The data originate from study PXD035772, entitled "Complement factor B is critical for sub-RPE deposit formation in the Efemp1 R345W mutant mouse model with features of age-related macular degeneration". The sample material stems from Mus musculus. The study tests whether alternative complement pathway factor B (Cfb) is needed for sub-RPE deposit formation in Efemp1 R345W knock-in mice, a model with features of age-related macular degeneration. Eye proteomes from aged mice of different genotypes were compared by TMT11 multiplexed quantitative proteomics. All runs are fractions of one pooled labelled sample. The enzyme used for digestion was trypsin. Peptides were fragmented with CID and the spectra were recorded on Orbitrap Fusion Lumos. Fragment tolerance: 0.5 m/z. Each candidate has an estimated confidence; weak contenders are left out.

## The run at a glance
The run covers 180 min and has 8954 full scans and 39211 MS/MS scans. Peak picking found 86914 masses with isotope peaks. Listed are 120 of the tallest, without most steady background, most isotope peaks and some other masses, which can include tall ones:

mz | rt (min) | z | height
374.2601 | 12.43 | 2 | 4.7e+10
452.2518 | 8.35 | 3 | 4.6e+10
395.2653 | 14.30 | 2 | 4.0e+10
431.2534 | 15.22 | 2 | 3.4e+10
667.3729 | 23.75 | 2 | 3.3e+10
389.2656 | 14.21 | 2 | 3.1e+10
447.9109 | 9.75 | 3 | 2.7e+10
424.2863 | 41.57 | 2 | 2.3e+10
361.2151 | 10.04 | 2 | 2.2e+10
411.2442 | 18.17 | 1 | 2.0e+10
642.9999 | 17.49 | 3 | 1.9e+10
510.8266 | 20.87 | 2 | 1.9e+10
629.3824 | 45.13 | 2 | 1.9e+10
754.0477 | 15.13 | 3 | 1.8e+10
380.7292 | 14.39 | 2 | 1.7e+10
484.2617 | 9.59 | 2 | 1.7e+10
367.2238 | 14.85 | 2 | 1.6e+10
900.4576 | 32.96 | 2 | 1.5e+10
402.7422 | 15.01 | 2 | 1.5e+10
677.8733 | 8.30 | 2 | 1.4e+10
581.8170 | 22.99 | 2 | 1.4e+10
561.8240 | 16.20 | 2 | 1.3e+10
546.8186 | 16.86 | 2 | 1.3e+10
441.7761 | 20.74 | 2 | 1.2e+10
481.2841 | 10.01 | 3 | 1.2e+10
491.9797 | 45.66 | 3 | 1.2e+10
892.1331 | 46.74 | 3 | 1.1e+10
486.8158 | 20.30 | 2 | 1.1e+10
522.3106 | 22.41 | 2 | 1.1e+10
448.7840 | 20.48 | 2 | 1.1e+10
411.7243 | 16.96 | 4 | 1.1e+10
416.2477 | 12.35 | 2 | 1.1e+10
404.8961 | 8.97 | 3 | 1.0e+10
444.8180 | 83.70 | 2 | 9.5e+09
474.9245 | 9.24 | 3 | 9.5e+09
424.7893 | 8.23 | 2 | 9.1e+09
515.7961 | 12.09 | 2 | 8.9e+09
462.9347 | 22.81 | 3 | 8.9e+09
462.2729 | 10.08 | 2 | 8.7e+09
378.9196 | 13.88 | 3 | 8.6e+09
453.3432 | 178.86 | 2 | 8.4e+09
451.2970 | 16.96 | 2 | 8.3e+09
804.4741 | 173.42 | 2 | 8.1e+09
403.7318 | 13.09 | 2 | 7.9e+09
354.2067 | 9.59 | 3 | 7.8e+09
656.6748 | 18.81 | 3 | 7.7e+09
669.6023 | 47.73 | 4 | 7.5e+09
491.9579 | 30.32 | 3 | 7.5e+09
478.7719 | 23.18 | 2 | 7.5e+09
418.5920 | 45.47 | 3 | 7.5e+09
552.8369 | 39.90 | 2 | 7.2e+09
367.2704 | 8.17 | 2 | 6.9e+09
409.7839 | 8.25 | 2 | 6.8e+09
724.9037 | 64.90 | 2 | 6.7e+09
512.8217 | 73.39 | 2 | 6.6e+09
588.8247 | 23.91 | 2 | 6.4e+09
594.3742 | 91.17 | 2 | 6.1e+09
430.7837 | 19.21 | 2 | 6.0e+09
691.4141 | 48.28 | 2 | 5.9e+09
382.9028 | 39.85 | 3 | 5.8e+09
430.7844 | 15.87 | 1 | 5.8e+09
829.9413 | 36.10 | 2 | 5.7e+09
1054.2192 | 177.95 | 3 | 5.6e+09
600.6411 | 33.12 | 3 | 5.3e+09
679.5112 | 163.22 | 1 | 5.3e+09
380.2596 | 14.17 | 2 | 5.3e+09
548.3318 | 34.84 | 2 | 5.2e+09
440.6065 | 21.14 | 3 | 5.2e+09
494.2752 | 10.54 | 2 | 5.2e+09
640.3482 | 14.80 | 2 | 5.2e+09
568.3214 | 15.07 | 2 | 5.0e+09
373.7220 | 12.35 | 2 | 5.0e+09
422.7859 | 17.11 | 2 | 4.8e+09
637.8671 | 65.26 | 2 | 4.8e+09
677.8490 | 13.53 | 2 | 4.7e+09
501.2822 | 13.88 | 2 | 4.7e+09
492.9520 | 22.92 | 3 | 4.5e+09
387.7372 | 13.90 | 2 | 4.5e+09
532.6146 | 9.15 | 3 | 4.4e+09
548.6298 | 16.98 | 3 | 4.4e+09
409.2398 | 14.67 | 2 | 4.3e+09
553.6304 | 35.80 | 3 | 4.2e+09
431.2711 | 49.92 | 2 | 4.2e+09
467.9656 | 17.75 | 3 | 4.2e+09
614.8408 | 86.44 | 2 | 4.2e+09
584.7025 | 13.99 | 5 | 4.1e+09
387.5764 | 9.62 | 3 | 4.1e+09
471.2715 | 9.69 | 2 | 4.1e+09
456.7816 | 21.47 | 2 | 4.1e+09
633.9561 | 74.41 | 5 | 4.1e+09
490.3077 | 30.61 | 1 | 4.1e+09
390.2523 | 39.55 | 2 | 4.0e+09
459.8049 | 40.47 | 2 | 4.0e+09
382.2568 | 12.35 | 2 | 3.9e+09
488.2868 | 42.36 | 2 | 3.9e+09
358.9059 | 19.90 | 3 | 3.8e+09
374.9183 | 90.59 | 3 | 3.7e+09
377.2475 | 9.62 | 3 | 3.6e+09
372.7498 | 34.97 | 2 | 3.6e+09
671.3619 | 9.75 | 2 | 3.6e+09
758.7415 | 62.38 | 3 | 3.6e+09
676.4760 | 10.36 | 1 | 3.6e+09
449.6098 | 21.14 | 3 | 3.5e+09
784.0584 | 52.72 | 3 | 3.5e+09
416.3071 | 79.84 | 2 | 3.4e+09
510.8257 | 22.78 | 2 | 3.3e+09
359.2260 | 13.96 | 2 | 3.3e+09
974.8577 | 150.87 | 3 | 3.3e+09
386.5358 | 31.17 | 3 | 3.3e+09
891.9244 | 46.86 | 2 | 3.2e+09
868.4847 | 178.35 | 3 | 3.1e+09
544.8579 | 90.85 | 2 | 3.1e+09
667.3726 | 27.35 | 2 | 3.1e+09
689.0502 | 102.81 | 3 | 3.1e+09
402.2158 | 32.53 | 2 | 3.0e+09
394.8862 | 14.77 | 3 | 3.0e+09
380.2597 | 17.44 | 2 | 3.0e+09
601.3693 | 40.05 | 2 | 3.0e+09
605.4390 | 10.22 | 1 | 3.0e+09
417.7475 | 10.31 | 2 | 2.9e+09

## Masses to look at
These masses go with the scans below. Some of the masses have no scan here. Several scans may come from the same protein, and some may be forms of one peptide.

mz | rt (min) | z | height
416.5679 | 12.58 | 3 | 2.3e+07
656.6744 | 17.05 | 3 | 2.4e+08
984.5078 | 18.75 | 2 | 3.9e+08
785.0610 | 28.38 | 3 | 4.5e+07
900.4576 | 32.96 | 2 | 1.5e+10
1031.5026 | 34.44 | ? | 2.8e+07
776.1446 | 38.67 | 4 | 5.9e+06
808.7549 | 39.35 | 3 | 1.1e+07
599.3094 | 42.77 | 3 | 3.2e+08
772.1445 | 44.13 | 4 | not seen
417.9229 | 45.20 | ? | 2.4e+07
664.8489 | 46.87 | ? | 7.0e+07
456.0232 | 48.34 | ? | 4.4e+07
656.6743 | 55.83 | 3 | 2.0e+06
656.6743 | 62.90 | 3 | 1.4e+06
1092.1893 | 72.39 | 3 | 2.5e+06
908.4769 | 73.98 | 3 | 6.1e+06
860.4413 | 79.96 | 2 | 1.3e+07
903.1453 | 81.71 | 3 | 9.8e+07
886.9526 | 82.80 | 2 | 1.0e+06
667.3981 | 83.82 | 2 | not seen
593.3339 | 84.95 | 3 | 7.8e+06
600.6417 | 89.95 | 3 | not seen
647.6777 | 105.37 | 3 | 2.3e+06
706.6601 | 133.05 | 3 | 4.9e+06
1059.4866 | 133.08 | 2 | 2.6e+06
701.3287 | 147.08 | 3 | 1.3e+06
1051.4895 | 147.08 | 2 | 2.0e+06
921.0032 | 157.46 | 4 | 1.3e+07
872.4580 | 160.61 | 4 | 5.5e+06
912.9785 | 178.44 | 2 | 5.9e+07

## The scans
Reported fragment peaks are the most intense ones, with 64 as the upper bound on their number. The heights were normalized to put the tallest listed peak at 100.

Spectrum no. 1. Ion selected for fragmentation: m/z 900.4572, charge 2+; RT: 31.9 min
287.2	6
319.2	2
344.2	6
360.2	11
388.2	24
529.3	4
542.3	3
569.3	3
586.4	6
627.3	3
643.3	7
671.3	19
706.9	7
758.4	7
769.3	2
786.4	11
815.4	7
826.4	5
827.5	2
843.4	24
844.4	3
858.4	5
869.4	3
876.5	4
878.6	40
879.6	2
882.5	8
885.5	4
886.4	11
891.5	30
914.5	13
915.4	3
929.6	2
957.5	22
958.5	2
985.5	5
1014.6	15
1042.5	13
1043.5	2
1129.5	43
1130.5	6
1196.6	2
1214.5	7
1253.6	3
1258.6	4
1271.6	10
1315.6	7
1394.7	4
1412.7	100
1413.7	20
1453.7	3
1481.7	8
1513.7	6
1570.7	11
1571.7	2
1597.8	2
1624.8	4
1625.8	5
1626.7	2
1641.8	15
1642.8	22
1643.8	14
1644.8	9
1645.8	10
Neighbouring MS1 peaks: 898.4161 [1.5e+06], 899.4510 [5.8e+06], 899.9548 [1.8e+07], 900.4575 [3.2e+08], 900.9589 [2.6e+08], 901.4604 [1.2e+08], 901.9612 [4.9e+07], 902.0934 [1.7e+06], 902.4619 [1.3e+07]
Assignment: (+229.16)-GTPGESGAAGP(+15.99)SGPIGSR
Conf.: moderate
Ions assigned: 319.2 -> y3 | 529.3 -> y5 | 586.4 -> y6 | 786.4 -> y8 | 843.4 -> y9 | 914.5 -> y10 | 985.5 -> y11 | 1042.5 -> y12 | 1129.5 -> y13 | 1258.6 -> y14 | 1315.6 -> y15 | 1412.7 -> y16 | 706.9 -> y16++ | 1513.7 -> y17 | 287.2 -> b1 | 388.2 -> b2 | 542.3 -> b4 | 671.3 -> b5 | 758.4 -> b6 | 815.4 -> b7 | 886.4 -> b8 | 957.5 -> b9 | 1014.6 -> b10 | 1214.5 -> b12 | 1271.6 -> b13 | 1481.7 -> b15 | 1625.8 -> b17 | 569.3 -> y6-NH3 | 769.3 -> y8-NH3 | 826.4 -> y9-NH3 | 1394.7 -> y16-H2O | 869.4 -> b8-NH3 | 1196.6 -> b12-H2O | 1253.6 -> b13-H2O | 360.2 -> a2 | 643.3 -> a5 | 858.4 -> a8 | 1453.7 -> a15 | 1597.8 -> a17 | 891.5 -> precursor-H2O++ | 827.5 -> y9-NH3 iso1 | 844.4 -> y9 iso1 | 915.4 -> y10 iso1 | 958.5 -> b9 iso1 | 1043.5 -> y12 iso1 | 1130.5 -> y13 iso1 | 1413.7 -> y16 iso1 | 1626.7 -> b17 iso1

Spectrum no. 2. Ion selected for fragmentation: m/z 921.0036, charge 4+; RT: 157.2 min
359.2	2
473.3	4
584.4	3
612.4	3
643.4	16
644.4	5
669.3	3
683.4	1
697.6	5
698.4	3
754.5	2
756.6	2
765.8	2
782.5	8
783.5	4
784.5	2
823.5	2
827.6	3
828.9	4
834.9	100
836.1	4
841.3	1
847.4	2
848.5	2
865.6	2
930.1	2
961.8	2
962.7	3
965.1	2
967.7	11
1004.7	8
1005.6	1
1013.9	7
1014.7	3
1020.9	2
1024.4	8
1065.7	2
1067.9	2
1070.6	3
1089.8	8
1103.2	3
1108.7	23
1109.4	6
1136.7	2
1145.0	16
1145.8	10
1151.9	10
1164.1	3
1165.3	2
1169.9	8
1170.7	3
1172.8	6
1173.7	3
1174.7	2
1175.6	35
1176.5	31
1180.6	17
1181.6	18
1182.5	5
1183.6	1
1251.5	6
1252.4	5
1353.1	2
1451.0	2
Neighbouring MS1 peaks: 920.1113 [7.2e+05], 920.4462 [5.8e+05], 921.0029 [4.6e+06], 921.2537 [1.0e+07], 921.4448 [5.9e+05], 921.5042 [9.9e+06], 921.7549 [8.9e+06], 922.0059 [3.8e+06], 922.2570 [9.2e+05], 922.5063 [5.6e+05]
Assignment: (+229.16)-EGPVGLP(+15.99)GIDGRPGPIGPAGPRGEAGNIGFP(+15.99)GPK(+229.16)
Conf.: very weak
Ions assigned: 473.3 -> y2 | 643.4 -> y4 | 847.4 -> y6 | 962.7 -> y18++ | 1145.0 -> y22++ | 1251.5 -> y24++ | 834.9 -> y24+++ | 967.7 -> y28+++ | 1108.7 -> y33+++ | 359.2 -> b1 | 612.4 -> b4 | 669.3 -> b5 | 782.5 -> b6 | 1180.6 -> b10 | 697.6 -> b12++ | 1175.6 -> b23++ | 584.4 -> a4 | 754.5 -> a6 | 644.4 -> y4 iso1 | 783.5 -> b6 iso1

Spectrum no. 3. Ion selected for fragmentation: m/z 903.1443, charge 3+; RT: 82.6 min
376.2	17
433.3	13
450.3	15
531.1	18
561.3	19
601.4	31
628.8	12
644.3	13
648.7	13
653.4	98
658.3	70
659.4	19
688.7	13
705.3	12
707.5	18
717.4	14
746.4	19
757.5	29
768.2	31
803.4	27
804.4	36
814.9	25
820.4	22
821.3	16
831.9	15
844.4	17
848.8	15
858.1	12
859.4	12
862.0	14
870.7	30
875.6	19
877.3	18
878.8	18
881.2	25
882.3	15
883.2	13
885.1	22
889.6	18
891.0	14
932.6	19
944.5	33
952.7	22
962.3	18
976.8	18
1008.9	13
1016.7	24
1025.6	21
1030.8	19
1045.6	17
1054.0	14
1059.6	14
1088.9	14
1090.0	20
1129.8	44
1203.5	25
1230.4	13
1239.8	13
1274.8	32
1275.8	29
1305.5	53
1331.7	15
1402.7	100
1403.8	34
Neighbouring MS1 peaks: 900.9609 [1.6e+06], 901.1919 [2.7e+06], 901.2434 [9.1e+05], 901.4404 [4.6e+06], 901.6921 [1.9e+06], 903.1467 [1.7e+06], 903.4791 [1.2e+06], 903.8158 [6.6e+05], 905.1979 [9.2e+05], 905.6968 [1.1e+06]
Assignment: (+229.16)-GYP(+15.99)GSIGPTGAAGAP(+15.99)GPHGSVGPAGK(+229.16)
Conf.: moderate
Ions assigned: 376.2 -> y1 | 433.3 -> y2 | 601.4 -> y4 | 658.3 -> y5 | 757.5 -> y6 | 844.4 -> y7 | 1305.5 -> y12 | 653.4 -> y12++ | 717.4 -> y14++ | 944.5 -> y20++ | 1129.8 -> y24++ | 450.3 -> b2 | 820.4 -> b6 | 877.3 -> b7 | 1203.5 -> b11 | 1331.7 -> b13 | 1402.7 -> b14 | 932.6 -> b19++ | 1025.6 -> b21++ | 1054.0 -> b22++ | 859.4 -> b7-H2O | 1016.7 -> b21-H2O++ | 659.4 -> y5 iso1 | 1403.8 -> b14 iso1

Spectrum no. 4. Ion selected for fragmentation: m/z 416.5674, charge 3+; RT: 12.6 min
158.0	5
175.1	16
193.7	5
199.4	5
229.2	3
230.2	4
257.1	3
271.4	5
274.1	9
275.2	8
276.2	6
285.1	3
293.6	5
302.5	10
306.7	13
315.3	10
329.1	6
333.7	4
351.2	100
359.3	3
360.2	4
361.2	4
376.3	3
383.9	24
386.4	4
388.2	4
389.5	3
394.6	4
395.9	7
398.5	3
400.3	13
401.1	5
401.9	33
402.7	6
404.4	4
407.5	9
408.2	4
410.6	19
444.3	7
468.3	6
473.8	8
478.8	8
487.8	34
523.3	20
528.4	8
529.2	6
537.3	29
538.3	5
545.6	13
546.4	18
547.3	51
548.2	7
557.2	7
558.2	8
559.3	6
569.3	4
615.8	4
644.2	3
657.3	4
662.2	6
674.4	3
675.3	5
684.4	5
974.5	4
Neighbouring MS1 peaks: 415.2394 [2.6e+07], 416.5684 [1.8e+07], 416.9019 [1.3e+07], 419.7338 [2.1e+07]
Assignment: (+229.16)-RVTDEGSVR
Conf.: very strong
Ions assigned: 175.1 -> y1 | 361.2 -> y3 | 547.3 -> y5 | 662.2 -> y6 | 386.4 -> b1 | 351.2 -> b4++ | 444.3 -> b6++ | 974.5 -> b7 | 487.8 -> b7++ | 537.3 -> b8++ | 468.3 -> b2-NH3 | 569.3 -> b3-NH3 | 558.2 -> a3 | 274.1 -> y2 or y5++ | 410.6 -> precursor-H2O+++ | 548.2 -> y5 iso1

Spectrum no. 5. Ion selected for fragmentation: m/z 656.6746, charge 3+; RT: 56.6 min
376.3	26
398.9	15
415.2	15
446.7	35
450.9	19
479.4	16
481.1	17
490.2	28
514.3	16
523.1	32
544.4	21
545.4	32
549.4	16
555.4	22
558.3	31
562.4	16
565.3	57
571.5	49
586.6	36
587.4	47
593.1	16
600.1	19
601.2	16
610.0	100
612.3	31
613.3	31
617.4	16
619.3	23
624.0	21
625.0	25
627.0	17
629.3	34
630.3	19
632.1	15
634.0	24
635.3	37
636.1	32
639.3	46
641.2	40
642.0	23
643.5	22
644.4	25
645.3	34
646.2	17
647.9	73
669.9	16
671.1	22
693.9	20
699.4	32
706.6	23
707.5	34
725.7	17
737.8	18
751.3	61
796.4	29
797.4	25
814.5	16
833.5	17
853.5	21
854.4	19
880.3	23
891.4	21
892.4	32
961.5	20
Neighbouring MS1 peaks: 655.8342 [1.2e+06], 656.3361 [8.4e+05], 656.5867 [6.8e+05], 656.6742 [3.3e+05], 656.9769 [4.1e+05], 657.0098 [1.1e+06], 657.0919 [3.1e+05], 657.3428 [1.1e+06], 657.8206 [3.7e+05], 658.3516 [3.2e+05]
Assignment: (+229.16)-RGSP(+15.99)GEAGSAGP(+15.99)AGPP(+15.99)GLR
Conf.: very weak
Alternatives: (+229.16)-RGSP(+15.99)GEAGSAGPAGP(+15.99)P(+15.99)GLR - very weak
Localization is not certain.
Ions assigned for the first candidate: 555.4 -> y5 | 612.3 -> y6 | 796.4 -> y8 | 398.9 -> y8++ | 853.5 -> y9 | 635.3 -> y14++ | 450.9 -> b7++ | 479.4 -> b8++ | 523.1 -> b9++ | 558.3 -> b10++ | 586.6 -> b11++ | 707.5 -> b14++ | 415.2 -> b6++ or a2 | 643.5 -> b12++ or b4

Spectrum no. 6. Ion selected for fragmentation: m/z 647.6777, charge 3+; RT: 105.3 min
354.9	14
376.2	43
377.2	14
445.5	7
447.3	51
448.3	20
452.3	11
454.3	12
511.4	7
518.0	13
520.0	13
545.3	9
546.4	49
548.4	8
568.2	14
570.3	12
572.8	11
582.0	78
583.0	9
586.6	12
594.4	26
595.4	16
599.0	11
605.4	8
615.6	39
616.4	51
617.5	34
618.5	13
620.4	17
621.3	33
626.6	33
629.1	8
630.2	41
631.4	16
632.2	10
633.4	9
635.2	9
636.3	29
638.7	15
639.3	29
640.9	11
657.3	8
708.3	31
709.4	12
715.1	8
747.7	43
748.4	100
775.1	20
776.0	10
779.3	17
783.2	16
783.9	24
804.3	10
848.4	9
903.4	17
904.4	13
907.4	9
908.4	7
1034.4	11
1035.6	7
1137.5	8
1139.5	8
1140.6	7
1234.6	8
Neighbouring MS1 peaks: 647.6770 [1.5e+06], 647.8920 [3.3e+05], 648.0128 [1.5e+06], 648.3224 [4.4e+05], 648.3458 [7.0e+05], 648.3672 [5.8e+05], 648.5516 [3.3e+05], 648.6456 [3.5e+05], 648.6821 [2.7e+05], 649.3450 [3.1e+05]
Assignment: (+229.16)-DTVTTGVMGAANM(+15.99)AK(+229.16)
Conf.: very strong
Ions assigned: 376.2 -> y1 | 447.3 -> y2 | 594.4 -> y3 | 708.3 -> y4 | 354.9 -> y4++ | 779.3 -> y5 | 907.4 -> y7 | 454.3 -> y7++ | 520.0 -> y8++ | 1137.5 -> y9 | 748.4 -> y13++ | 545.3 -> b3 | 804.3 -> b6 | 903.4 -> b7 | 452.3 -> b7++ | 1034.4 -> b8 | 518.0 -> b8++ | 546.4 -> b9++ | 582.0 -> b10++ | 747.7 -> b13++ | 572.8 -> b10-H2O++ | 377.2 -> y1 iso1 | 448.3 -> y2 iso1 | 709.4 -> y4 iso1 | 1035.6 -> b8 iso1

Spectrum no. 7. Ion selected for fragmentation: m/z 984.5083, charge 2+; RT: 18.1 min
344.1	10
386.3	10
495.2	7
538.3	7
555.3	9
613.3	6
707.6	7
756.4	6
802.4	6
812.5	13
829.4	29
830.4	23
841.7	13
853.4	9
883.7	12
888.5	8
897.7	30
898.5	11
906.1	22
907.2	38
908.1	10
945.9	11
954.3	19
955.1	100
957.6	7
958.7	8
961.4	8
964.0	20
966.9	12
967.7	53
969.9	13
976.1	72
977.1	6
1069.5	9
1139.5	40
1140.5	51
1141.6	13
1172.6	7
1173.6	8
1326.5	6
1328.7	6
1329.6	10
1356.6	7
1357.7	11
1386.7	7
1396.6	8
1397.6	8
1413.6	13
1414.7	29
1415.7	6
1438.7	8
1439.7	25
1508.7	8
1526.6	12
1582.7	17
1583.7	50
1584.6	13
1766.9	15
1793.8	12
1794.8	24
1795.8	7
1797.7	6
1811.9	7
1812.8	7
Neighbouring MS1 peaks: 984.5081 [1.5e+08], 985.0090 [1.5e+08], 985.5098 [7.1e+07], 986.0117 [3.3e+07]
Assignment: (+229.16)-RGSP(+15.99)GEAGSAGP(+15.99)AGPP(+15.99)GLR
Conf.: moderate
Alternatives: (+229.16)-RGSP(+15.99)GEAGSAGP(+15.99)AGP(+15.99)PGLR - very weak
Localization is not certain.
Ions assigned for the first candidate: 555.3 -> y5 | 853.4 -> y9 | 1139.5 -> y13 | 1438.7 -> y16 | 1582.7 -> y18 | 386.3 -> b1 | 829.4 -> b6 | 957.6 -> b8 | 1172.6 -> b11 | 1356.6 -> b13 | 1413.6 -> b14 | 707.6 -> b14++ | 1793.8 -> b18 | 897.7 -> b18++ | 538.3 -> y5-NH3 | 1508.7 -> y17-NH3 | 1396.6 -> b14-NH3 | 1328.7 -> a13 | 812.5 -> b16++ or b6-NH3 | 1397.6 -> b14-NH3 iso1

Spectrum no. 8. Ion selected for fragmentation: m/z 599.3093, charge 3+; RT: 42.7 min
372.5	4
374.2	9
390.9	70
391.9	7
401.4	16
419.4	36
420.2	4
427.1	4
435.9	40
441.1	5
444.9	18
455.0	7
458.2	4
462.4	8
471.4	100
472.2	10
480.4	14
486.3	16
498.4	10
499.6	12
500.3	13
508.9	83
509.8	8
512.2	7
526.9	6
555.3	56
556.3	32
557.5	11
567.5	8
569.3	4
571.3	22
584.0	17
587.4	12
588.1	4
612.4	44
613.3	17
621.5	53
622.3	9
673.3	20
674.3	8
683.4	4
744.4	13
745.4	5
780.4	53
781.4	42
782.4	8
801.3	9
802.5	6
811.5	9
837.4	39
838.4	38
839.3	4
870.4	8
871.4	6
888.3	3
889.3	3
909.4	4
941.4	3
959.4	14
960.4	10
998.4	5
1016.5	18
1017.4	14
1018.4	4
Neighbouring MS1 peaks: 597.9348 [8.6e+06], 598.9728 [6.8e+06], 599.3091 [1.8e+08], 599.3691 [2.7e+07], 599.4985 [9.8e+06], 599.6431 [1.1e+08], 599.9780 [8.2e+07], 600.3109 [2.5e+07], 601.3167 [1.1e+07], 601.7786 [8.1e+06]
Assignment: (+229.16)-GSP(+15.99)GEAGSAGPAGPP(+15.99)GLR
Conf.: moderate
Ions assigned: 458.2 -> y4 | 555.3 -> y5 | 612.4 -> y6 | 683.4 -> y7 | 780.4 -> y8 | 390.9 -> y8++ | 837.4 -> y9 | 419.4 -> y9++ | 498.4 -> y11++ | 526.9 -> y12++ | 374.2 -> b2 | 673.3 -> b5 | 744.4 -> b6 | 801.3 -> b7 | 888.3 -> b8 | 959.4 -> b9 | 480.4 -> b9++ | 1016.5 -> b10 | 508.9 -> b10++ | 621.5 -> b13++ | 811.5 -> b17++ | 870.4 -> b8-H2O | 941.4 -> b9-H2O | 471.4 -> b9-H2O++ | 998.4 -> b10-H2O | 584.0 -> b12-H2O++ | 613.3 -> y6 iso1 | 674.3 -> b5 iso1 | 745.4 -> b6 iso1 | 871.4 -> b8-H2O iso1 | 960.4 -> b9 iso1 | 1017.4 -> b10 iso1

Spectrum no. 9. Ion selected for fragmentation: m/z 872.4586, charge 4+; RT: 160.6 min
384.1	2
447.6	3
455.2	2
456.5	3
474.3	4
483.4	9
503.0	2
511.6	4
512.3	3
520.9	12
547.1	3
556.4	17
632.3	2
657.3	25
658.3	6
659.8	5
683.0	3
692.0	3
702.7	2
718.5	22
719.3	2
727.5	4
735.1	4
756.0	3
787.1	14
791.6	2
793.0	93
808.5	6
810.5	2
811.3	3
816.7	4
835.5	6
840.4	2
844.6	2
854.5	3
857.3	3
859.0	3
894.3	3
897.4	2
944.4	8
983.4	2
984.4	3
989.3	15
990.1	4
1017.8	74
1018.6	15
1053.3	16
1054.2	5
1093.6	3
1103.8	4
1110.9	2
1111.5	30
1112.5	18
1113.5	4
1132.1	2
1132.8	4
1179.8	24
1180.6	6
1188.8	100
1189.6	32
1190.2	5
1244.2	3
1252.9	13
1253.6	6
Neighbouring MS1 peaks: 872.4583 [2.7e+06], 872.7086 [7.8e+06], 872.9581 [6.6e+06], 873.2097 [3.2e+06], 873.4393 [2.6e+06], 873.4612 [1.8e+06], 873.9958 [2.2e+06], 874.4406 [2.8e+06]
Assignment: (+229.16)-GPSGEPGTAGAP(+15.99)GTAGPQGLLGAP(+15.99)GILGLP(+15.99)GSRGER
Conf.: weak
Ions assigned: 989.3 -> y20++ | 1017.8 -> y21++ | 1053.3 -> y22++ | 1103.8 -> y23++ | 1132.1 -> y24++ | 1188.8 -> y25++ | 793.0 -> y25+++ | 1252.9 -> y27++ | 384.1 -> b2 | 657.3 -> b5 | 811.3 -> b7 | 983.4 -> b9 | 520.9 -> b10++ | 1111.5 -> b11 | 556.4 -> b11++ | 1179.8 -> y25-H2O++ | 1093.6 -> b11-H2O | 944.4 -> y9 or y31+++ | 658.3 -> b5 iso1 | 1112.5 -> b11 iso1

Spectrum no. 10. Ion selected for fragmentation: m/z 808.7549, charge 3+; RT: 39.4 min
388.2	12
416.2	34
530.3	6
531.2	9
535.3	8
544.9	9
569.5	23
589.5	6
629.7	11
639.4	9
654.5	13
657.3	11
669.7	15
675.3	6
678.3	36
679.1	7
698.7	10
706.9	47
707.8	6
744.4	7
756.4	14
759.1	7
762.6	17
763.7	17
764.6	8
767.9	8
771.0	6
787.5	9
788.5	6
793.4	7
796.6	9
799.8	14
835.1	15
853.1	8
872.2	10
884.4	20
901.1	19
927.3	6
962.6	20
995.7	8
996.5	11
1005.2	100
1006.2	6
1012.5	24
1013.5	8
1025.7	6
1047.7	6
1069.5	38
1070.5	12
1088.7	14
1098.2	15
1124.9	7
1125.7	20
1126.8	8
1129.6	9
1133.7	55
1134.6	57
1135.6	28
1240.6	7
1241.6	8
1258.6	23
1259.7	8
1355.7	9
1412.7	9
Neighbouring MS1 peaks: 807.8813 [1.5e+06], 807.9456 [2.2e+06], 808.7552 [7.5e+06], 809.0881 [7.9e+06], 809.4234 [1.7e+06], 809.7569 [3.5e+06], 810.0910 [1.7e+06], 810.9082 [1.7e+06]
Assignment: (+229.16)-GEPGSVGAQGPP(+15.99)GPSGEEGK(+229.16)R
Conf.: moderate
Ions assigned: 589.5 -> y3 | 1088.7 -> y8 | 544.9 -> y8++ | 1258.6 -> y10 | 629.7 -> y10++ | 1355.7 -> y11 | 678.3 -> y11++ | 1412.7 -> y12 | 706.9 -> y12++ | 771.0 -> y13++ | 835.1 -> y15++ | 1005.2 -> y19++ | 416.2 -> b2 | 657.3 -> b5 | 756.4 -> b6 | 1012.5 -> b9 | 535.3 -> b10++ | 1125.7 -> b20++ | 1240.6 -> y10-H2O | 1241.6 -> y10-NH3 | 639.4 -> b5-H2O | 388.2 -> a2 | 884.4 -> b8 or y16++ | 1069.5 -> b10 or y20++ | 1013.5 -> b9 iso1 | 1259.7 -> y10 iso1

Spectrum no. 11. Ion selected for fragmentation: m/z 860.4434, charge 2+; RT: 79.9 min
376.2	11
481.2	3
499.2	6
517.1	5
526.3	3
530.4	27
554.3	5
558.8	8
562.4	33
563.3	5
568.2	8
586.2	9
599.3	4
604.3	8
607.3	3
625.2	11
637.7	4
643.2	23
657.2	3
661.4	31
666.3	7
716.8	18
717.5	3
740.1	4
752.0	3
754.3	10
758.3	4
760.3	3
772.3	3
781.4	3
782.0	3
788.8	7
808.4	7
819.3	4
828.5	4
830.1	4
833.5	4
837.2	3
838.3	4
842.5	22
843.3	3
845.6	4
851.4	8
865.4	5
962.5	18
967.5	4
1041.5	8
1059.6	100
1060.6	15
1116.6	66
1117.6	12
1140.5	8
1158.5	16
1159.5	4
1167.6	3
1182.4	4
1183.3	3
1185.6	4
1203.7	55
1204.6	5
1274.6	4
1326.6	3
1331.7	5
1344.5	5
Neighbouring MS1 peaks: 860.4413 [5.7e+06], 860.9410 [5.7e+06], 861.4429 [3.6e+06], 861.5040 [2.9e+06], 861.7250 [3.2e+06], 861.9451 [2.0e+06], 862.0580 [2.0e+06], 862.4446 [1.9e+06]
Assignment: TGETGASGPPGFVGEK(+229.16)
Conf.: very strong
Ions assigned: 376.2 -> y1 | 562.4 -> y3 | 661.4 -> y4 | 808.4 -> y5 | 865.4 -> y6 | 962.5 -> y7 | 1059.6 -> y8 | 530.4 -> y8++ | 1116.6 -> y9 | 558.8 -> y9++ | 1203.7 -> y10 | 1274.6 -> y11 | 1331.7 -> y12 | 666.3 -> y12++ | 716.8 -> y13++ | 781.4 -> y14++ | 517.1 -> b6 | 604.3 -> b7 | 758.3 -> b9 | 1158.5 -> b13 | 1344.5 -> b15 | 1185.6 -> y10-H2O | 499.2 -> b6-H2O | 586.2 -> b7-H2O | 643.2 -> b8-H2O | 1041.5 -> b12-H2O | 1140.5 -> b13-H2O | 1326.6 -> b15-H2O | 851.4 -> precursor-H2O++ | 563.3 -> y3 iso1 | 1060.6 -> y8 iso1 | 1117.6 -> y9 iso1 | 1159.5 -> b13 iso1 | 1204.6 -> y10 iso1

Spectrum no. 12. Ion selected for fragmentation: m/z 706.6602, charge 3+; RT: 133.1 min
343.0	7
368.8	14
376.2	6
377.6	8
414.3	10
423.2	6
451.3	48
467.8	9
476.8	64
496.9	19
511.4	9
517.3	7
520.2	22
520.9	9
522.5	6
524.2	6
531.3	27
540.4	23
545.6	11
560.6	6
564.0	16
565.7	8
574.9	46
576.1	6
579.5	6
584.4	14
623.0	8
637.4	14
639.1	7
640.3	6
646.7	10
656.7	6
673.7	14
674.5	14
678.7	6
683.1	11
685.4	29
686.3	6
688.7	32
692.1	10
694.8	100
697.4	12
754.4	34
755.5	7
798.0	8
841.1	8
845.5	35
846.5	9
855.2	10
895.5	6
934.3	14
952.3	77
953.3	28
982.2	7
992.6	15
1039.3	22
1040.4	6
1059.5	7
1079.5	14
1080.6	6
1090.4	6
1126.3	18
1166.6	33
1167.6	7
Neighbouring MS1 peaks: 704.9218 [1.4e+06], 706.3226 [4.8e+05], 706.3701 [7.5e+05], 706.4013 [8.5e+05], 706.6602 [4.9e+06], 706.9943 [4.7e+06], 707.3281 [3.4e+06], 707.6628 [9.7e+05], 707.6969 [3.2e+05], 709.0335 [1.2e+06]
Assignment: (+229.16)-LLQTC(+57.02)FSSPTDDSM(+15.99)DR
Conf.: very strong
Ions assigned: 524.2 -> y4 | 639.1 -> y5 | 754.4 -> y6 | 377.6 -> y6++ | 855.2 -> y7 | 952.3 -> y8 | 476.8 -> y8++ | 1039.3 -> y9 | 520.2 -> y9++ | 1126.3 -> y10 | 564.0 -> y10++ | 637.4 -> y11++ | 584.4 -> b3 | 685.4 -> b4 | 845.5 -> b5 | 992.6 -> b6 | 1079.5 -> b7 | 540.4 -> b7++ | 1166.6 -> b8 | 683.1 -> b10++ | 798.0 -> b12++ | 467.8 -> y8-H2O++ | 511.4 -> y9-H2O++ | 574.9 -> b8-H2O++ | 686.3 -> b4 iso1 | 755.5 -> y6 iso1 | 846.5 -> b5 iso1 | 953.3 -> y8 iso1 | 1040.4 -> y9 iso1 | 1080.6 -> b7 iso1 | 1167.6 -> b8 iso1

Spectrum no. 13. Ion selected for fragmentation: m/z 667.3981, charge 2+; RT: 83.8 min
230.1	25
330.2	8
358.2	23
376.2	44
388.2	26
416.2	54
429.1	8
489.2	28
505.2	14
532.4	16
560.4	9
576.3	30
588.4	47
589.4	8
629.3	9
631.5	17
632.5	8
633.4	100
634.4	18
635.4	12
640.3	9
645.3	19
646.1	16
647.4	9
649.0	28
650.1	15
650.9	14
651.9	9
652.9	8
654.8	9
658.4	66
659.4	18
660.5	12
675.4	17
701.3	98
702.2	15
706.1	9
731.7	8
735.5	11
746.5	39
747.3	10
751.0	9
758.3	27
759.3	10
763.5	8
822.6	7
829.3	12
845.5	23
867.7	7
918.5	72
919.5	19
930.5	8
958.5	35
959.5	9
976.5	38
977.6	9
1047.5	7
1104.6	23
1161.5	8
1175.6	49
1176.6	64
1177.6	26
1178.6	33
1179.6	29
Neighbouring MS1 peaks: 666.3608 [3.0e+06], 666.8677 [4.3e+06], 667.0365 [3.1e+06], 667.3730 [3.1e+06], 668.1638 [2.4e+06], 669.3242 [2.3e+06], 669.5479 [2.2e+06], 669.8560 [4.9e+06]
Assignment: (+229.16)-QMVAVAEK(+229.16)
Conf.: very strong
Ions assigned: 376.2 -> y1 | 505.2 -> y2 | 576.3 -> y3 | 675.4 -> y4 | 746.5 -> y5 | 845.5 -> y6 | 976.5 -> y7 | 358.2 -> b1 | 489.2 -> b2 | 588.4 -> b3 | 758.3 -> b5 | 829.3 -> b6 | 958.5 -> b7 | 330.2 -> a1 | 560.4 -> a3 | 930.5 -> a7 | 658.4 -> precursor-H2O++ | 589.4 -> b3 iso1 | 747.3 -> y5 iso1 | 759.3 -> b5 iso1 | 977.6 -> y7 iso1

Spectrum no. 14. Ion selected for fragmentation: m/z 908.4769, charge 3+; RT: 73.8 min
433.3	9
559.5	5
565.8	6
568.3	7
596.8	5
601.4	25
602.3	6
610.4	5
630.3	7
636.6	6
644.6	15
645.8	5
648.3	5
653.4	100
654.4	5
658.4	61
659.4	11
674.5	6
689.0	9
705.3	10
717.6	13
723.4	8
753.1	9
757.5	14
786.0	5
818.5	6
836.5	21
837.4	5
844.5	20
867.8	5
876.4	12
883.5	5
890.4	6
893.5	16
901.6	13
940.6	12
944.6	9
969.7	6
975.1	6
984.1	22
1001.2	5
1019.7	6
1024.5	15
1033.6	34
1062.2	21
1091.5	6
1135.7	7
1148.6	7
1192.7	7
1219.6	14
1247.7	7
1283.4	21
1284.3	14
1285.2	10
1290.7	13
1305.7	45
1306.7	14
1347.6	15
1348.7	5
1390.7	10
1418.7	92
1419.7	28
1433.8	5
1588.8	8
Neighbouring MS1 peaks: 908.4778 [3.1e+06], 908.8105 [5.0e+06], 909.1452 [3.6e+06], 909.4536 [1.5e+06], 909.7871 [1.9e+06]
Assignment: (+229.16)-GYP(+15.99)GSIGP(+15.99)TGAAGAP(+15.99)GPHGSVGPAGK(+229.16)
Conf.: moderate
Ions assigned: 433.3 -> y2 | 601.4 -> y4 | 658.4 -> y5 | 757.5 -> y6 | 844.5 -> y7 | 901.6 -> y8 | 1135.7 -> y10 | 568.3 -> y10++ | 1192.7 -> y11 | 596.8 -> y11++ | 1305.7 -> y12 | 653.4 -> y12++ | 689.0 -> y13++ | 1433.8 -> y14 | 717.6 -> y14++ | 753.1 -> y15++ | 1091.5 -> b9 | 1148.6 -> b10 | 1219.6 -> b11 | 1290.7 -> b12 | 1347.6 -> b13 | 674.5 -> b13++ | 1418.7 -> b14 | 1588.8 -> b16 | 940.6 -> b19++ | 984.1 -> b20++ | 1033.6 -> b21++ | 1062.2 -> b22++ | 883.5 -> y8-H2O | 786.0 -> b16-H2O++ | 975.1 -> b20-H2O++ | 1024.5 -> b21-H2O++ | 659.4 -> y5 iso1 | 1306.7 -> y12 iso1 | 1348.7 -> b13 iso1 | 1419.7 -> b14 iso1

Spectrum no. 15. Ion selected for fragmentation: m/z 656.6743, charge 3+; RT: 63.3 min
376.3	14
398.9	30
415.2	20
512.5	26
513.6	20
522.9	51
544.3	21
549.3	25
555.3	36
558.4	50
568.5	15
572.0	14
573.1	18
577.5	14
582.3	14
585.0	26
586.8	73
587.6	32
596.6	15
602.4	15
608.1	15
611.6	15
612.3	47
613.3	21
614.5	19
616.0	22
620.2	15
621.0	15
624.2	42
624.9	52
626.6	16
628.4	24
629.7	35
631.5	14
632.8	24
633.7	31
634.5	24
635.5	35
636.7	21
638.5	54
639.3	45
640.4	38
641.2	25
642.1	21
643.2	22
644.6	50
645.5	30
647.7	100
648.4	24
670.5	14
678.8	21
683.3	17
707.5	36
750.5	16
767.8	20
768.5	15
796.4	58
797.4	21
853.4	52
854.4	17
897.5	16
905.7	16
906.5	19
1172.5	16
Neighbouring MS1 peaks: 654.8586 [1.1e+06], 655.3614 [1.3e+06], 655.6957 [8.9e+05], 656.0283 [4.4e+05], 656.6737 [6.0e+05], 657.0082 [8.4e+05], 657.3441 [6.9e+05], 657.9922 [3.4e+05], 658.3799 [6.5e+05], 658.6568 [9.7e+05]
Assignment: (+229.16)-RGSP(+15.99)GEAGSAGP(+15.99)AGPP(+15.99)GLR
Conf.: moderate
Ions assigned: 555.3 -> y5 | 612.3 -> y6 | 796.4 -> y8 | 398.9 -> y8++ | 853.4 -> y9 | 522.9 -> b9++ | 558.4 -> b10++ | 1172.5 -> b11 | 586.8 -> b11++ | 678.8 -> b13++ | 707.5 -> b14++ | 897.5 -> b18++ | 415.2 -> a2 or b6++ | 643.2 -> b4 or b12++ | 683.3 -> y7 or b5-NH3 | 613.3 -> y6 iso1 | 797.4 -> y8 iso1 | 854.4 -> y9 iso1

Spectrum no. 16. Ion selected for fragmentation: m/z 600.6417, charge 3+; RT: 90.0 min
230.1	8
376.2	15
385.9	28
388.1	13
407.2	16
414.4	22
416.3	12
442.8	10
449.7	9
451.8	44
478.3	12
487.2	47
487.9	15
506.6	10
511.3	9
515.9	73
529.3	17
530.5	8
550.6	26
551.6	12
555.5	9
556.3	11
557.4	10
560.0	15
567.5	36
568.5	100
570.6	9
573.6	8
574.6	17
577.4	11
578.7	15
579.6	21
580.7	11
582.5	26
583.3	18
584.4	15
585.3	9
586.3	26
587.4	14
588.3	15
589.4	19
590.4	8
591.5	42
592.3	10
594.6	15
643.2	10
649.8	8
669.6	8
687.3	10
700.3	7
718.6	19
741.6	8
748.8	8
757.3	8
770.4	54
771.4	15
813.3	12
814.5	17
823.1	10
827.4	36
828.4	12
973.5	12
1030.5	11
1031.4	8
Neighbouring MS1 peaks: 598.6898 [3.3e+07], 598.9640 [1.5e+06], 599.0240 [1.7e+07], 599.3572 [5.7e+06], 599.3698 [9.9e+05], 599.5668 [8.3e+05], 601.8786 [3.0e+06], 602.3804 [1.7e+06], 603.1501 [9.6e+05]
Assignment: (+229.16)-GTP(+15.99)GESGAAGPSGPIGSR
Conf.: very weak
Ions assigned: 529.3 -> y5 | 586.3 -> y6 | 770.4 -> y8 | 385.9 -> y8++ | 827.4 -> y9 | 414.4 -> y9++ | 449.7 -> y10++ | 757.3 -> y17++ | 388.1 -> b2 | 687.3 -> b5 | 451.8 -> b8++ | 973.5 -> b9 | 487.2 -> b9++ | 1030.5 -> b10 | 515.9 -> b10++ | 741.6 -> b15++ | 813.3 -> b7-H2O or b17++ | 771.4 -> y8 iso1 | 828.4 -> y9 iso1 | 1031.4 -> b10 iso1

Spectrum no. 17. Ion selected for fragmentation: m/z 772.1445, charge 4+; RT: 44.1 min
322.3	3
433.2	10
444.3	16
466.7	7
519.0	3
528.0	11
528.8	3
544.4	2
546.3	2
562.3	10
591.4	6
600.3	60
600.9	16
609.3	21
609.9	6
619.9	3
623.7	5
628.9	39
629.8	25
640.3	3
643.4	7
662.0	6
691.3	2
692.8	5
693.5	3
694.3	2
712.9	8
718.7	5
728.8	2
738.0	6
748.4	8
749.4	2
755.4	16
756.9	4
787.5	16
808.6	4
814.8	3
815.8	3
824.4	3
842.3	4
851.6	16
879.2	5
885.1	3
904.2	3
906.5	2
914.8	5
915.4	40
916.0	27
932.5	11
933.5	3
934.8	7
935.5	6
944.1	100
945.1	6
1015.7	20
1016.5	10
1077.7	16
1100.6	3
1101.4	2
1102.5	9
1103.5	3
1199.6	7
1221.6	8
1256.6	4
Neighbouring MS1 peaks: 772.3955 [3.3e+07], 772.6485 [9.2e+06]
Assignment: (+229.16)-GESGNK(+229.16)GEP(+15.99)GSVGAQGPP(+15.99)GPSGEEGK(+229.16)
Conf.: moderate
Ions assigned: 433.2 -> y2 | 562.3 -> y3 | 691.3 -> y4 | 748.4 -> y5 | 932.5 -> y7 | 466.7 -> y7++ | 1102.5 -> y9 | 600.3 -> y10++ | 1256.6 -> y11 | 628.9 -> y11++ | 692.8 -> y12++ | 756.9 -> y14++ | 609.3 -> b8++ | 694.3 -> b10++ | 787.5 -> b12++ | 851.6 -> b14++ | 915.4 -> b15++ | 944.1 -> b16++ | 1077.7 -> b19++ | 749.4 -> y5 iso1 | 933.5 -> y7 iso1 | 1103.5 -> y9 iso1

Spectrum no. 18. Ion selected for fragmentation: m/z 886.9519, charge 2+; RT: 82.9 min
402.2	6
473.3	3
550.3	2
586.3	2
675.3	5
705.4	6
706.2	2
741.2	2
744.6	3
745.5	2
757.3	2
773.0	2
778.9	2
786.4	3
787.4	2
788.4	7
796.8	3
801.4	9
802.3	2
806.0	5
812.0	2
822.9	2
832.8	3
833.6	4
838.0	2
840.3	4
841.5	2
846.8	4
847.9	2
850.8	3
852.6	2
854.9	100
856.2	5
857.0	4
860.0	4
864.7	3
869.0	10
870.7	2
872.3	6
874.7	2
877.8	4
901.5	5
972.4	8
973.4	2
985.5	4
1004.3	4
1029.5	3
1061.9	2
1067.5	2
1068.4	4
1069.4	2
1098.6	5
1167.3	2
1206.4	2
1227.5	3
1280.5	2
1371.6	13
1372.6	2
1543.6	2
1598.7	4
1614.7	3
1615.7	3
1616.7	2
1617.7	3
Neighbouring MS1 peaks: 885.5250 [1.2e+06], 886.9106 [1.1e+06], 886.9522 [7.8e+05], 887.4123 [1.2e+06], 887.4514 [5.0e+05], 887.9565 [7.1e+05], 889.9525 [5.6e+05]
Assignment: (+229.16)-GDGSELLAGPGGSAAER
Conf.: very strong
Ions assigned: 801.4 -> y9 | 872.3 -> y10 | 985.5 -> y11 | 1227.5 -> y13 | 1371.6 -> y15 | 402.2 -> b2 | 675.3 -> b5 | 788.4 -> b6 | 901.5 -> b7 | 972.4 -> b8 | 1029.5 -> b9 | 1598.7 -> b16 | 802.3 -> y9 iso1 | 973.4 -> b8 iso1 | 1372.6 -> y15 iso1

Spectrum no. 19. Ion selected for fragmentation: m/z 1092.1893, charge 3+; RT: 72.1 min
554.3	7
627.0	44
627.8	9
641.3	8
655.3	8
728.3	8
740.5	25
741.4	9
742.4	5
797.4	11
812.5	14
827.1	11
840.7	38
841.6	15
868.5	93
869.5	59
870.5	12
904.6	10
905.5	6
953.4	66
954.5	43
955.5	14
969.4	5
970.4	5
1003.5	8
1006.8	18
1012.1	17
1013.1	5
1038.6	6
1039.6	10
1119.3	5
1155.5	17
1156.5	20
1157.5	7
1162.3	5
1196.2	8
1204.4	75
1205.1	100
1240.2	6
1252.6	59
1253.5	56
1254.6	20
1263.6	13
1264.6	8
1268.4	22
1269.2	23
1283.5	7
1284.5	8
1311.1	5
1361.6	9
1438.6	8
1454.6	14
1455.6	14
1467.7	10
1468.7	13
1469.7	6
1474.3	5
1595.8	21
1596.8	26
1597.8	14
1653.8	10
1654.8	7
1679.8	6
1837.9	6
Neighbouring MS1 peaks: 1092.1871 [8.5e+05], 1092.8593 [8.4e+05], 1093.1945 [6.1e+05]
Assignment: (+229.16)-GP(+15.99)P(+15.99)GAVGAP(+15.99)GPQGFQGP(+15.99)AGEP(+15.99)GEP(+15.99)GQTGPAGPR
Conf.: very weak
Ions assigned: 554.3 -> y6 | 655.3 -> y7 | 953.4 -> y10 | 1252.6 -> y13 | 627.0 -> y13++ | 1679.8 -> y18 | 840.7 -> y18++ | 904.6 -> y19++ | 1006.8 -> y21++ | 1119.3 -> y23++ | 1204.4 -> y25++ | 1268.4 -> y27++ | 641.3 -> b5 | 740.5 -> b6 | 797.4 -> b7 | 868.5 -> b8 | 1038.6 -> b10 | 1263.6 -> b12 | 1467.7 -> b14 | 1595.8 -> b15 | 827.1 -> b16++ | 1012.1 -> b20++ | 1361.6 -> b27++ | 741.4 -> b6 iso1 | 869.5 -> b8 iso1 | 954.5 -> y10 iso1 | 1253.5 -> y13 iso1 | 1264.6 -> b12 iso1 | 1596.8 -> b15 iso1

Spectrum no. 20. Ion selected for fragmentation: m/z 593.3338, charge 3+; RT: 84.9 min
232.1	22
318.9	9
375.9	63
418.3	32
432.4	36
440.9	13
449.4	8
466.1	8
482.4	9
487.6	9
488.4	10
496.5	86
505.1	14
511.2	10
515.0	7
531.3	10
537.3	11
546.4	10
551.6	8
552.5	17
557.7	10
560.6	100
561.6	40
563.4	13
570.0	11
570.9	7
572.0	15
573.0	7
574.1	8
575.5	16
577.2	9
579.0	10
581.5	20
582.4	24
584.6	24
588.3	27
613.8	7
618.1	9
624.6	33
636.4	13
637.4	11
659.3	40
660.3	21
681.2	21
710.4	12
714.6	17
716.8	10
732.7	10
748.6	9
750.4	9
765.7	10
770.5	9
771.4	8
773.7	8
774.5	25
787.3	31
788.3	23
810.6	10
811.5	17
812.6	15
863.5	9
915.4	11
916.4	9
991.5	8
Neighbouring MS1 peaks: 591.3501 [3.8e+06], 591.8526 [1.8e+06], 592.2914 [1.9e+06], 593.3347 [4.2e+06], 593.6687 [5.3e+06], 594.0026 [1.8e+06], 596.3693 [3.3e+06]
Assignment: (+229.16)-VHAVNLQQAGLADGR
Conf.: very strong
Ions assigned: 232.1 -> y2 | 418.3 -> y4 | 531.3 -> y5 | 588.3 -> y6 | 659.3 -> y7 | 787.3 -> y8 | 915.4 -> y9 | 515.0 -> y10++ | 572.0 -> y11++ | 537.3 -> b3 | 636.4 -> b4 | 318.9 -> b4++ | 750.4 -> b5 | 375.9 -> b5++ | 863.5 -> b6 | 432.4 -> b6++ | 991.5 -> b7 | 496.5 -> b7++ | 560.6 -> b8++ | 624.6 -> b10++ | 681.2 -> b11++ | 449.4 -> y9-H2O++ | 660.3 -> y7 iso1

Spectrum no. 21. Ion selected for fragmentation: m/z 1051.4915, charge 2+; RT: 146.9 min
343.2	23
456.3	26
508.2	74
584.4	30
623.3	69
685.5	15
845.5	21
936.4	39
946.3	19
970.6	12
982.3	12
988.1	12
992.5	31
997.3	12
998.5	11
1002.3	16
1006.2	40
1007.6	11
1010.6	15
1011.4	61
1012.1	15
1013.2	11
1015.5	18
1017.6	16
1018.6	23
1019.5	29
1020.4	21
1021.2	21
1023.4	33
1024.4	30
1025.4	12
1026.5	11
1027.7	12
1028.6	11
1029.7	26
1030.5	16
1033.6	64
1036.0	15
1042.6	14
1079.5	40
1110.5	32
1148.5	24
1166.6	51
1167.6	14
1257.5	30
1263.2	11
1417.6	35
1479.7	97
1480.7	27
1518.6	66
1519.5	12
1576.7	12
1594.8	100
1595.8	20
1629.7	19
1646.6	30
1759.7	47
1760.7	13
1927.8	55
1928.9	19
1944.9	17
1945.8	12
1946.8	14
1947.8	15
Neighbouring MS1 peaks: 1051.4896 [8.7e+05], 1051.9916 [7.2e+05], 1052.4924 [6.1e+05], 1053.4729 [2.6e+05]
Compared with scan 12, this peptide measures about 15.99 Da lighter. The peaks in common include that scan's b3, b4, b5, b6, b7 and b8. Moved by the same mass: scan 12's y4 to 508.2, y5 to 623.3, y8 to 936.4, y9 to 1023.4, y10 to 1110.5.
Assignment: (+229.16)-LLQTC(+57.02)FSSPTDDSMDR
Conf.: very strong
Ions assigned: 508.2 -> y4 | 623.3 -> y5 | 936.4 -> y8 | 1023.4 -> y9 | 1110.5 -> y10 | 1257.5 -> y11 | 1417.6 -> y12 | 1518.6 -> y13 | 1646.6 -> y14 | 1759.7 -> y15 | 343.2 -> b1 | 456.3 -> b2 | 584.4 -> b3 | 685.5 -> b4 | 845.5 -> b5 | 992.5 -> b6 | 1079.5 -> b7 | 1166.6 -> b8 | 1479.7 -> b11 | 1594.8 -> b12 | 1927.8 -> b15 | 1629.7 -> y14-NH3 | 1148.5 -> b8-H2O | 1576.7 -> b12-H2O | 1042.6 -> precursor-H2O++ | 1167.6 -> b8 iso1 | 1480.7 -> b11 iso1 | 1519.5 -> y13 iso1 | 1595.8 -> b12 iso1 | 1760.7 -> y15 iso1 | 1928.9 -> b15 iso1

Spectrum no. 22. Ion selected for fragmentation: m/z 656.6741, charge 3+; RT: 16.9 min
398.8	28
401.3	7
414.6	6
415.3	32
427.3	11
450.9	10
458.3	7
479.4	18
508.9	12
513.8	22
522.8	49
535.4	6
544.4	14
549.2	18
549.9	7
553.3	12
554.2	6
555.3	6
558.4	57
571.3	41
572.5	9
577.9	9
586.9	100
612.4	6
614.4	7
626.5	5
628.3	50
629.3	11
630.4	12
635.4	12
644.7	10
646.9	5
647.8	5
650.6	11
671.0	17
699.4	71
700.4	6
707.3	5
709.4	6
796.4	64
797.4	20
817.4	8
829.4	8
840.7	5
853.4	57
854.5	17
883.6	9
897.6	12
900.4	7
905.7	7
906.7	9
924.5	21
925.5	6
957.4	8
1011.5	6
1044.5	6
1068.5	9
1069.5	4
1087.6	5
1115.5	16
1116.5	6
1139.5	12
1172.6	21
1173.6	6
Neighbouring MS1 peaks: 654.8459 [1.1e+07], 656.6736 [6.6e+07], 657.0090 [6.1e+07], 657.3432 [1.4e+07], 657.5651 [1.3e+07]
Assignment: (+229.16)-RGSP(+15.99)GEAGSAGPAGP(+15.99)P(+15.99)GLR
Conf.: moderate
Ions assigned: 458.3 -> y4 | 571.3 -> y5 | 628.3 -> y6 | 796.4 -> y8 | 398.8 -> y8++ | 853.4 -> y9 | 427.3 -> y9++ | 924.5 -> y10 | 1011.5 -> y11 | 1068.5 -> y12 | 1139.5 -> y13 | 700.4 -> b5 | 829.4 -> b6 | 900.4 -> b7 | 450.9 -> b7++ | 957.4 -> b8 | 479.4 -> b8++ | 1044.5 -> b9 | 522.8 -> b9++ | 1115.5 -> b10 | 558.4 -> b10++ | 1172.6 -> b11 | 586.9 -> b11++ | 635.4 -> b12++ | 671.0 -> b13++ | 897.6 -> b18++ | 553.3 -> y5-H2O | 513.8 -> b9-H2O++ | 549.2 -> b10-H2O++ | 577.9 -> b11-H2O++ | 415.3 -> a2 or b6++ | 699.4 -> y7 or b14++ | 650.6 -> precursor-H2O+++ | 572.5 -> y5 iso1 | 629.3 -> y6 iso1 | 797.4 -> y8 iso1 | 854.5 -> y9 iso1 | 925.5 -> y10 iso1 | 1069.5 -> y12 iso1 | 1116.5 -> b10 iso1 | 1173.6 -> b11 iso1

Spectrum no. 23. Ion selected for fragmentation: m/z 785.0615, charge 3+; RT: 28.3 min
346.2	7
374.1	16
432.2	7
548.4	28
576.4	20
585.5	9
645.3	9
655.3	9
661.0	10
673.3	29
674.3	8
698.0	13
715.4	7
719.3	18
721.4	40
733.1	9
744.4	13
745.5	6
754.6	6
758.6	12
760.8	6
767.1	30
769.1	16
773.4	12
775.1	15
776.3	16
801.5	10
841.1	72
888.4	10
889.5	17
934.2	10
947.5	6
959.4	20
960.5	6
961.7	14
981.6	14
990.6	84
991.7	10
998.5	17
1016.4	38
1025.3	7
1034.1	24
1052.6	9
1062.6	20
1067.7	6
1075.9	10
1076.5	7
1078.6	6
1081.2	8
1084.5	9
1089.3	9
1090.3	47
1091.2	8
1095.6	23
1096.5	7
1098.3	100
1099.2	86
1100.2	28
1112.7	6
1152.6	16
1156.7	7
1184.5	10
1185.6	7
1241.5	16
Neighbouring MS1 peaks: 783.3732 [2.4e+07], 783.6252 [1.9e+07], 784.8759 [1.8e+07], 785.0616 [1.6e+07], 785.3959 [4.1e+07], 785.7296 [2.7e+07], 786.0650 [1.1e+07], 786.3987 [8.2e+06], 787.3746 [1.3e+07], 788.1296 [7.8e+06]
Assignment: (+229.16)-GSP(+15.99)GEAGSAGPAGPP(+15.99)GLRGSP(+15.99)GSR
Conf.: moderate
Alternatives: (+229.16)-GSP(+15.99)GEAGSAGPAGP(+15.99)PGLRGSP(+15.99)GSR - very weak
Localization is not certain.
Ions assigned for the first candidate: 432.2 -> y4 | 585.5 -> y12++ | 698.0 -> y15++ | 841.1 -> y19++ | 934.2 -> y21++ | 990.6 -> y22++ | 1034.1 -> y23++ | 374.1 -> b2 | 673.3 -> b5 | 744.4 -> b6 | 801.5 -> b7 | 888.4 -> b8 | 959.4 -> b9 | 1016.4 -> b10 | 1184.5 -> b12 | 1241.5 -> b13 | 889.5 -> b18++ | 961.7 -> b20++ | 1090.3 -> b23++ | 715.4 -> y7-NH3 | 1152.6 -> y12-NH3 | 981.6 -> y22-H2O++ | 655.3 -> b5-H2O | 1081.2 -> b23-H2O++ | 346.2 -> a2 | 645.3 -> a5 | 773.4 -> a7 | 576.4 -> y12-H2O++ or y6 | 998.5 -> y10-NH3 or b10-H2O | 1095.6 -> y11-NH3 or b11-H2O | 674.3 -> b5 iso1 | 745.5 -> b6 iso1 | 960.5 -> b9 iso1 | 1185.6 -> b12 iso1

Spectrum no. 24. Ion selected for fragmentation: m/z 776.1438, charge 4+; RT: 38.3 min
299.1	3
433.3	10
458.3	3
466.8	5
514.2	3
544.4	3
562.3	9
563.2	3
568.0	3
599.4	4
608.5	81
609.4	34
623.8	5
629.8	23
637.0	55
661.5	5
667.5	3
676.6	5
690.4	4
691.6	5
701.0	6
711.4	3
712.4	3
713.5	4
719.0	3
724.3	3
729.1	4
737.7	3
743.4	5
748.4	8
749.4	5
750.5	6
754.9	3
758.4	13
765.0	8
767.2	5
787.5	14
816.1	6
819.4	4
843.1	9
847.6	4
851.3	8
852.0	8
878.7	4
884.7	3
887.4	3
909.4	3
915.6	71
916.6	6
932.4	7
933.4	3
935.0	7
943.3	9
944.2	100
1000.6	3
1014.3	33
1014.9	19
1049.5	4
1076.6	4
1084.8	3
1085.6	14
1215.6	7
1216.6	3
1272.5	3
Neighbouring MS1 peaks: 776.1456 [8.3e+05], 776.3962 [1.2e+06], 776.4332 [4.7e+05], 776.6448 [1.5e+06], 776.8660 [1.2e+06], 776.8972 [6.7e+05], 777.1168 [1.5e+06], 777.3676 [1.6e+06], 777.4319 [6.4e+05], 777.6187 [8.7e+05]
Assignment: (+229.16)-GESGNK(+229.16)GEP(+15.99)GSVGAQGP(+15.99)P(+15.99)GPSGEEGK(+229.16)
Conf.: weak
Ions assigned: 433.3 -> y2 | 562.3 -> y3 | 748.4 -> y5 | 932.4 -> y7 | 466.8 -> y7++ | 1215.6 -> y10 | 608.5 -> y10++ | 1272.5 -> y11 | 637.0 -> y11++ | 765.0 -> y14++ | 943.3 -> y18++ | 787.5 -> b12++ | 816.1 -> b13++ | 915.6 -> b15++ | 944.2 -> b16++ | 1000.6 -> b17++ | 1085.6 -> b19++ | 563.2 -> y3 iso1 | 749.4 -> y5 iso1 | 933.4 -> y7 iso1 | 1216.6 -> y10 iso1

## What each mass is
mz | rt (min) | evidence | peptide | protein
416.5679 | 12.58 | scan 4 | (+229.16)-RVTDEGSVR | Synpo2l
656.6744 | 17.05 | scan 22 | (+229.16)-RGSP(+15.99)GEAGSAGPAGP(+15.99)P(+15.99)GLR (uncertain) | Col1a2, if the peptide is right
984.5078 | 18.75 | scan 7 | (+229.16)-RGSP(+15.99)GEAGSAGP(+15.99)AGPP(+15.99)GLR (uncertain) | Col1a2, if the peptide is right
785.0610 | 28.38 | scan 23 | (+229.16)-GSP(+15.99)GEAGSAGPAGPP(+15.99)GLRGSP(+15.99)GSR (uncertain) | Col1a2, if the peptide is right
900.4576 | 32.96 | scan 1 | (+229.16)-GTPGESGAAGP(+15.99)SGPIGSR (uncertain) | Col1a2, if the peptide is right
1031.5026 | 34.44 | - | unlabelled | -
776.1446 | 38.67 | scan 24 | (+229.16)-GESGNK(+229.16)GEP(+15.99)GSVGAQGP(+15.99)P(+15.99)GPSGEEGK(+229.16) (uncertain) | Col1a2, if the peptide is right
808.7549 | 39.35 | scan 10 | (+229.16)-GEPGSVGAQGPP(+15.99)GPSGEEGK(+229.16)R (uncertain) | Col1a2, if the peptide is right
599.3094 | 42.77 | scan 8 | (+229.16)-GSP(+15.99)GEAGSAGPAGPP(+15.99)GLR (uncertain) | Col1a2, if the peptide is right
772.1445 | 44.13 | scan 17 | (+229.16)-GESGNK(+229.16)GEP(+15.99)GSVGAQGPP(+15.99)GPSGEEGK(+229.16) (uncertain) | Col1a2, if the peptide is right
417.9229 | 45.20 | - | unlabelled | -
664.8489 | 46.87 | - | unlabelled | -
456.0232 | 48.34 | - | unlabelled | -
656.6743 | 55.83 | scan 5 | (+229.16)-RGSP(+15.99)GEAGSAGP(+15.99)AGPP(+15.99)GLR (only a guess) | Col1a2, if the peptide is right
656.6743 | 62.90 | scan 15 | (+229.16)-RGSP(+15.99)GEAGSAGP(+15.99)AGPP(+15.99)GLR (uncertain) | Col1a2, if the peptide is right
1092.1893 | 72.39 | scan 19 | (+229.16)-GP(+15.99)P(+15.99)GAVGAP(+15.99)GPQGFQGP(+15.99)AGEP(+15.99)GEP(+15.99)GQTGPAGPR (only a guess) | Col1a2, if the peptide is right
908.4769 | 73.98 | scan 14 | (+229.16)-GYP(+15.99)GSIGP(+15.99)TGAAGAP(+15.99)GPHGSVGPAGK(+229.16) (uncertain) | Col1a2, if the peptide is right
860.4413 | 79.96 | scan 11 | TGETGASGPPGFVGEK(+229.16) | Col1a2
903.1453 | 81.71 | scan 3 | (+229.16)-GYP(+15.99)GSIGPTGAAGAP(+15.99)GPHGSVGPAGK(+229.16) (uncertain) | Col1a2, if the peptide is right
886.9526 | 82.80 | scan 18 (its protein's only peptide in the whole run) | (+229.16)-GDGSELLAGPGGSAAER | Prr12 (rests on one peptide)
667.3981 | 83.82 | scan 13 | (+229.16)-QMVAVAEK(+229.16) | Thbs3
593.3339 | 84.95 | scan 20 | (+229.16)-VHAVNLQQAGLADGR | Thbs3
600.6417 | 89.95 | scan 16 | (+229.16)-GTP(+15.99)GESGAAGPSGPIGSR (only a guess) | Col1a2, if the peptide is right
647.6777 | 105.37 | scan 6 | (+229.16)-DTVTTGVMGAANM(+15.99)AK(+229.16) | Plin4
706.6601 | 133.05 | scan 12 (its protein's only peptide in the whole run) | (+229.16)-LLQTC(+57.02)FSSPTDDSM(+15.99)DR | Hspbp1 (rests on one peptide)
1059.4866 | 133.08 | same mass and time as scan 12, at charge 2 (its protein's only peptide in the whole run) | (+229.16)-LLQTC(+57.02)FSSPTDDSM(+15.99)DR | Hspbp1 (rests on one peptide)
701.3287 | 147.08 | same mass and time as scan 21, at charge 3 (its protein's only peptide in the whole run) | (+229.16)-LLQTC(+57.02)FSSPTDDSMDR | Hspbp1 (rests on one peptide)
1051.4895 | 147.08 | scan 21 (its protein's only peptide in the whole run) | (+229.16)-LLQTC(+57.02)FSSPTDDSMDR | Hspbp1 (rests on one peptide)
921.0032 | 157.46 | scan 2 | (+229.16)-EGPVGLP(+15.99)GIDGRPGPIGPAGPRGEAGNIGFP(+15.99)GPK(+229.16) (only a guess) | Col1a2, if the peptide is right
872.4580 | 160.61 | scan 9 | (+229.16)-GPSGEPGTAGAP(+15.99)GTAGPQGLLGAP(+15.99)GILGLP(+15.99)GSRGER (only a guess) | Col1a2, if the peptide is right
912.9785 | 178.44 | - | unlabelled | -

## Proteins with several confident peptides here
- Scans 13 and 20: 2 peptides of Thrombospondin-3 (Thbs3, Q05895). These scans cover residues 38-45 and 107-121 of its 956 residues.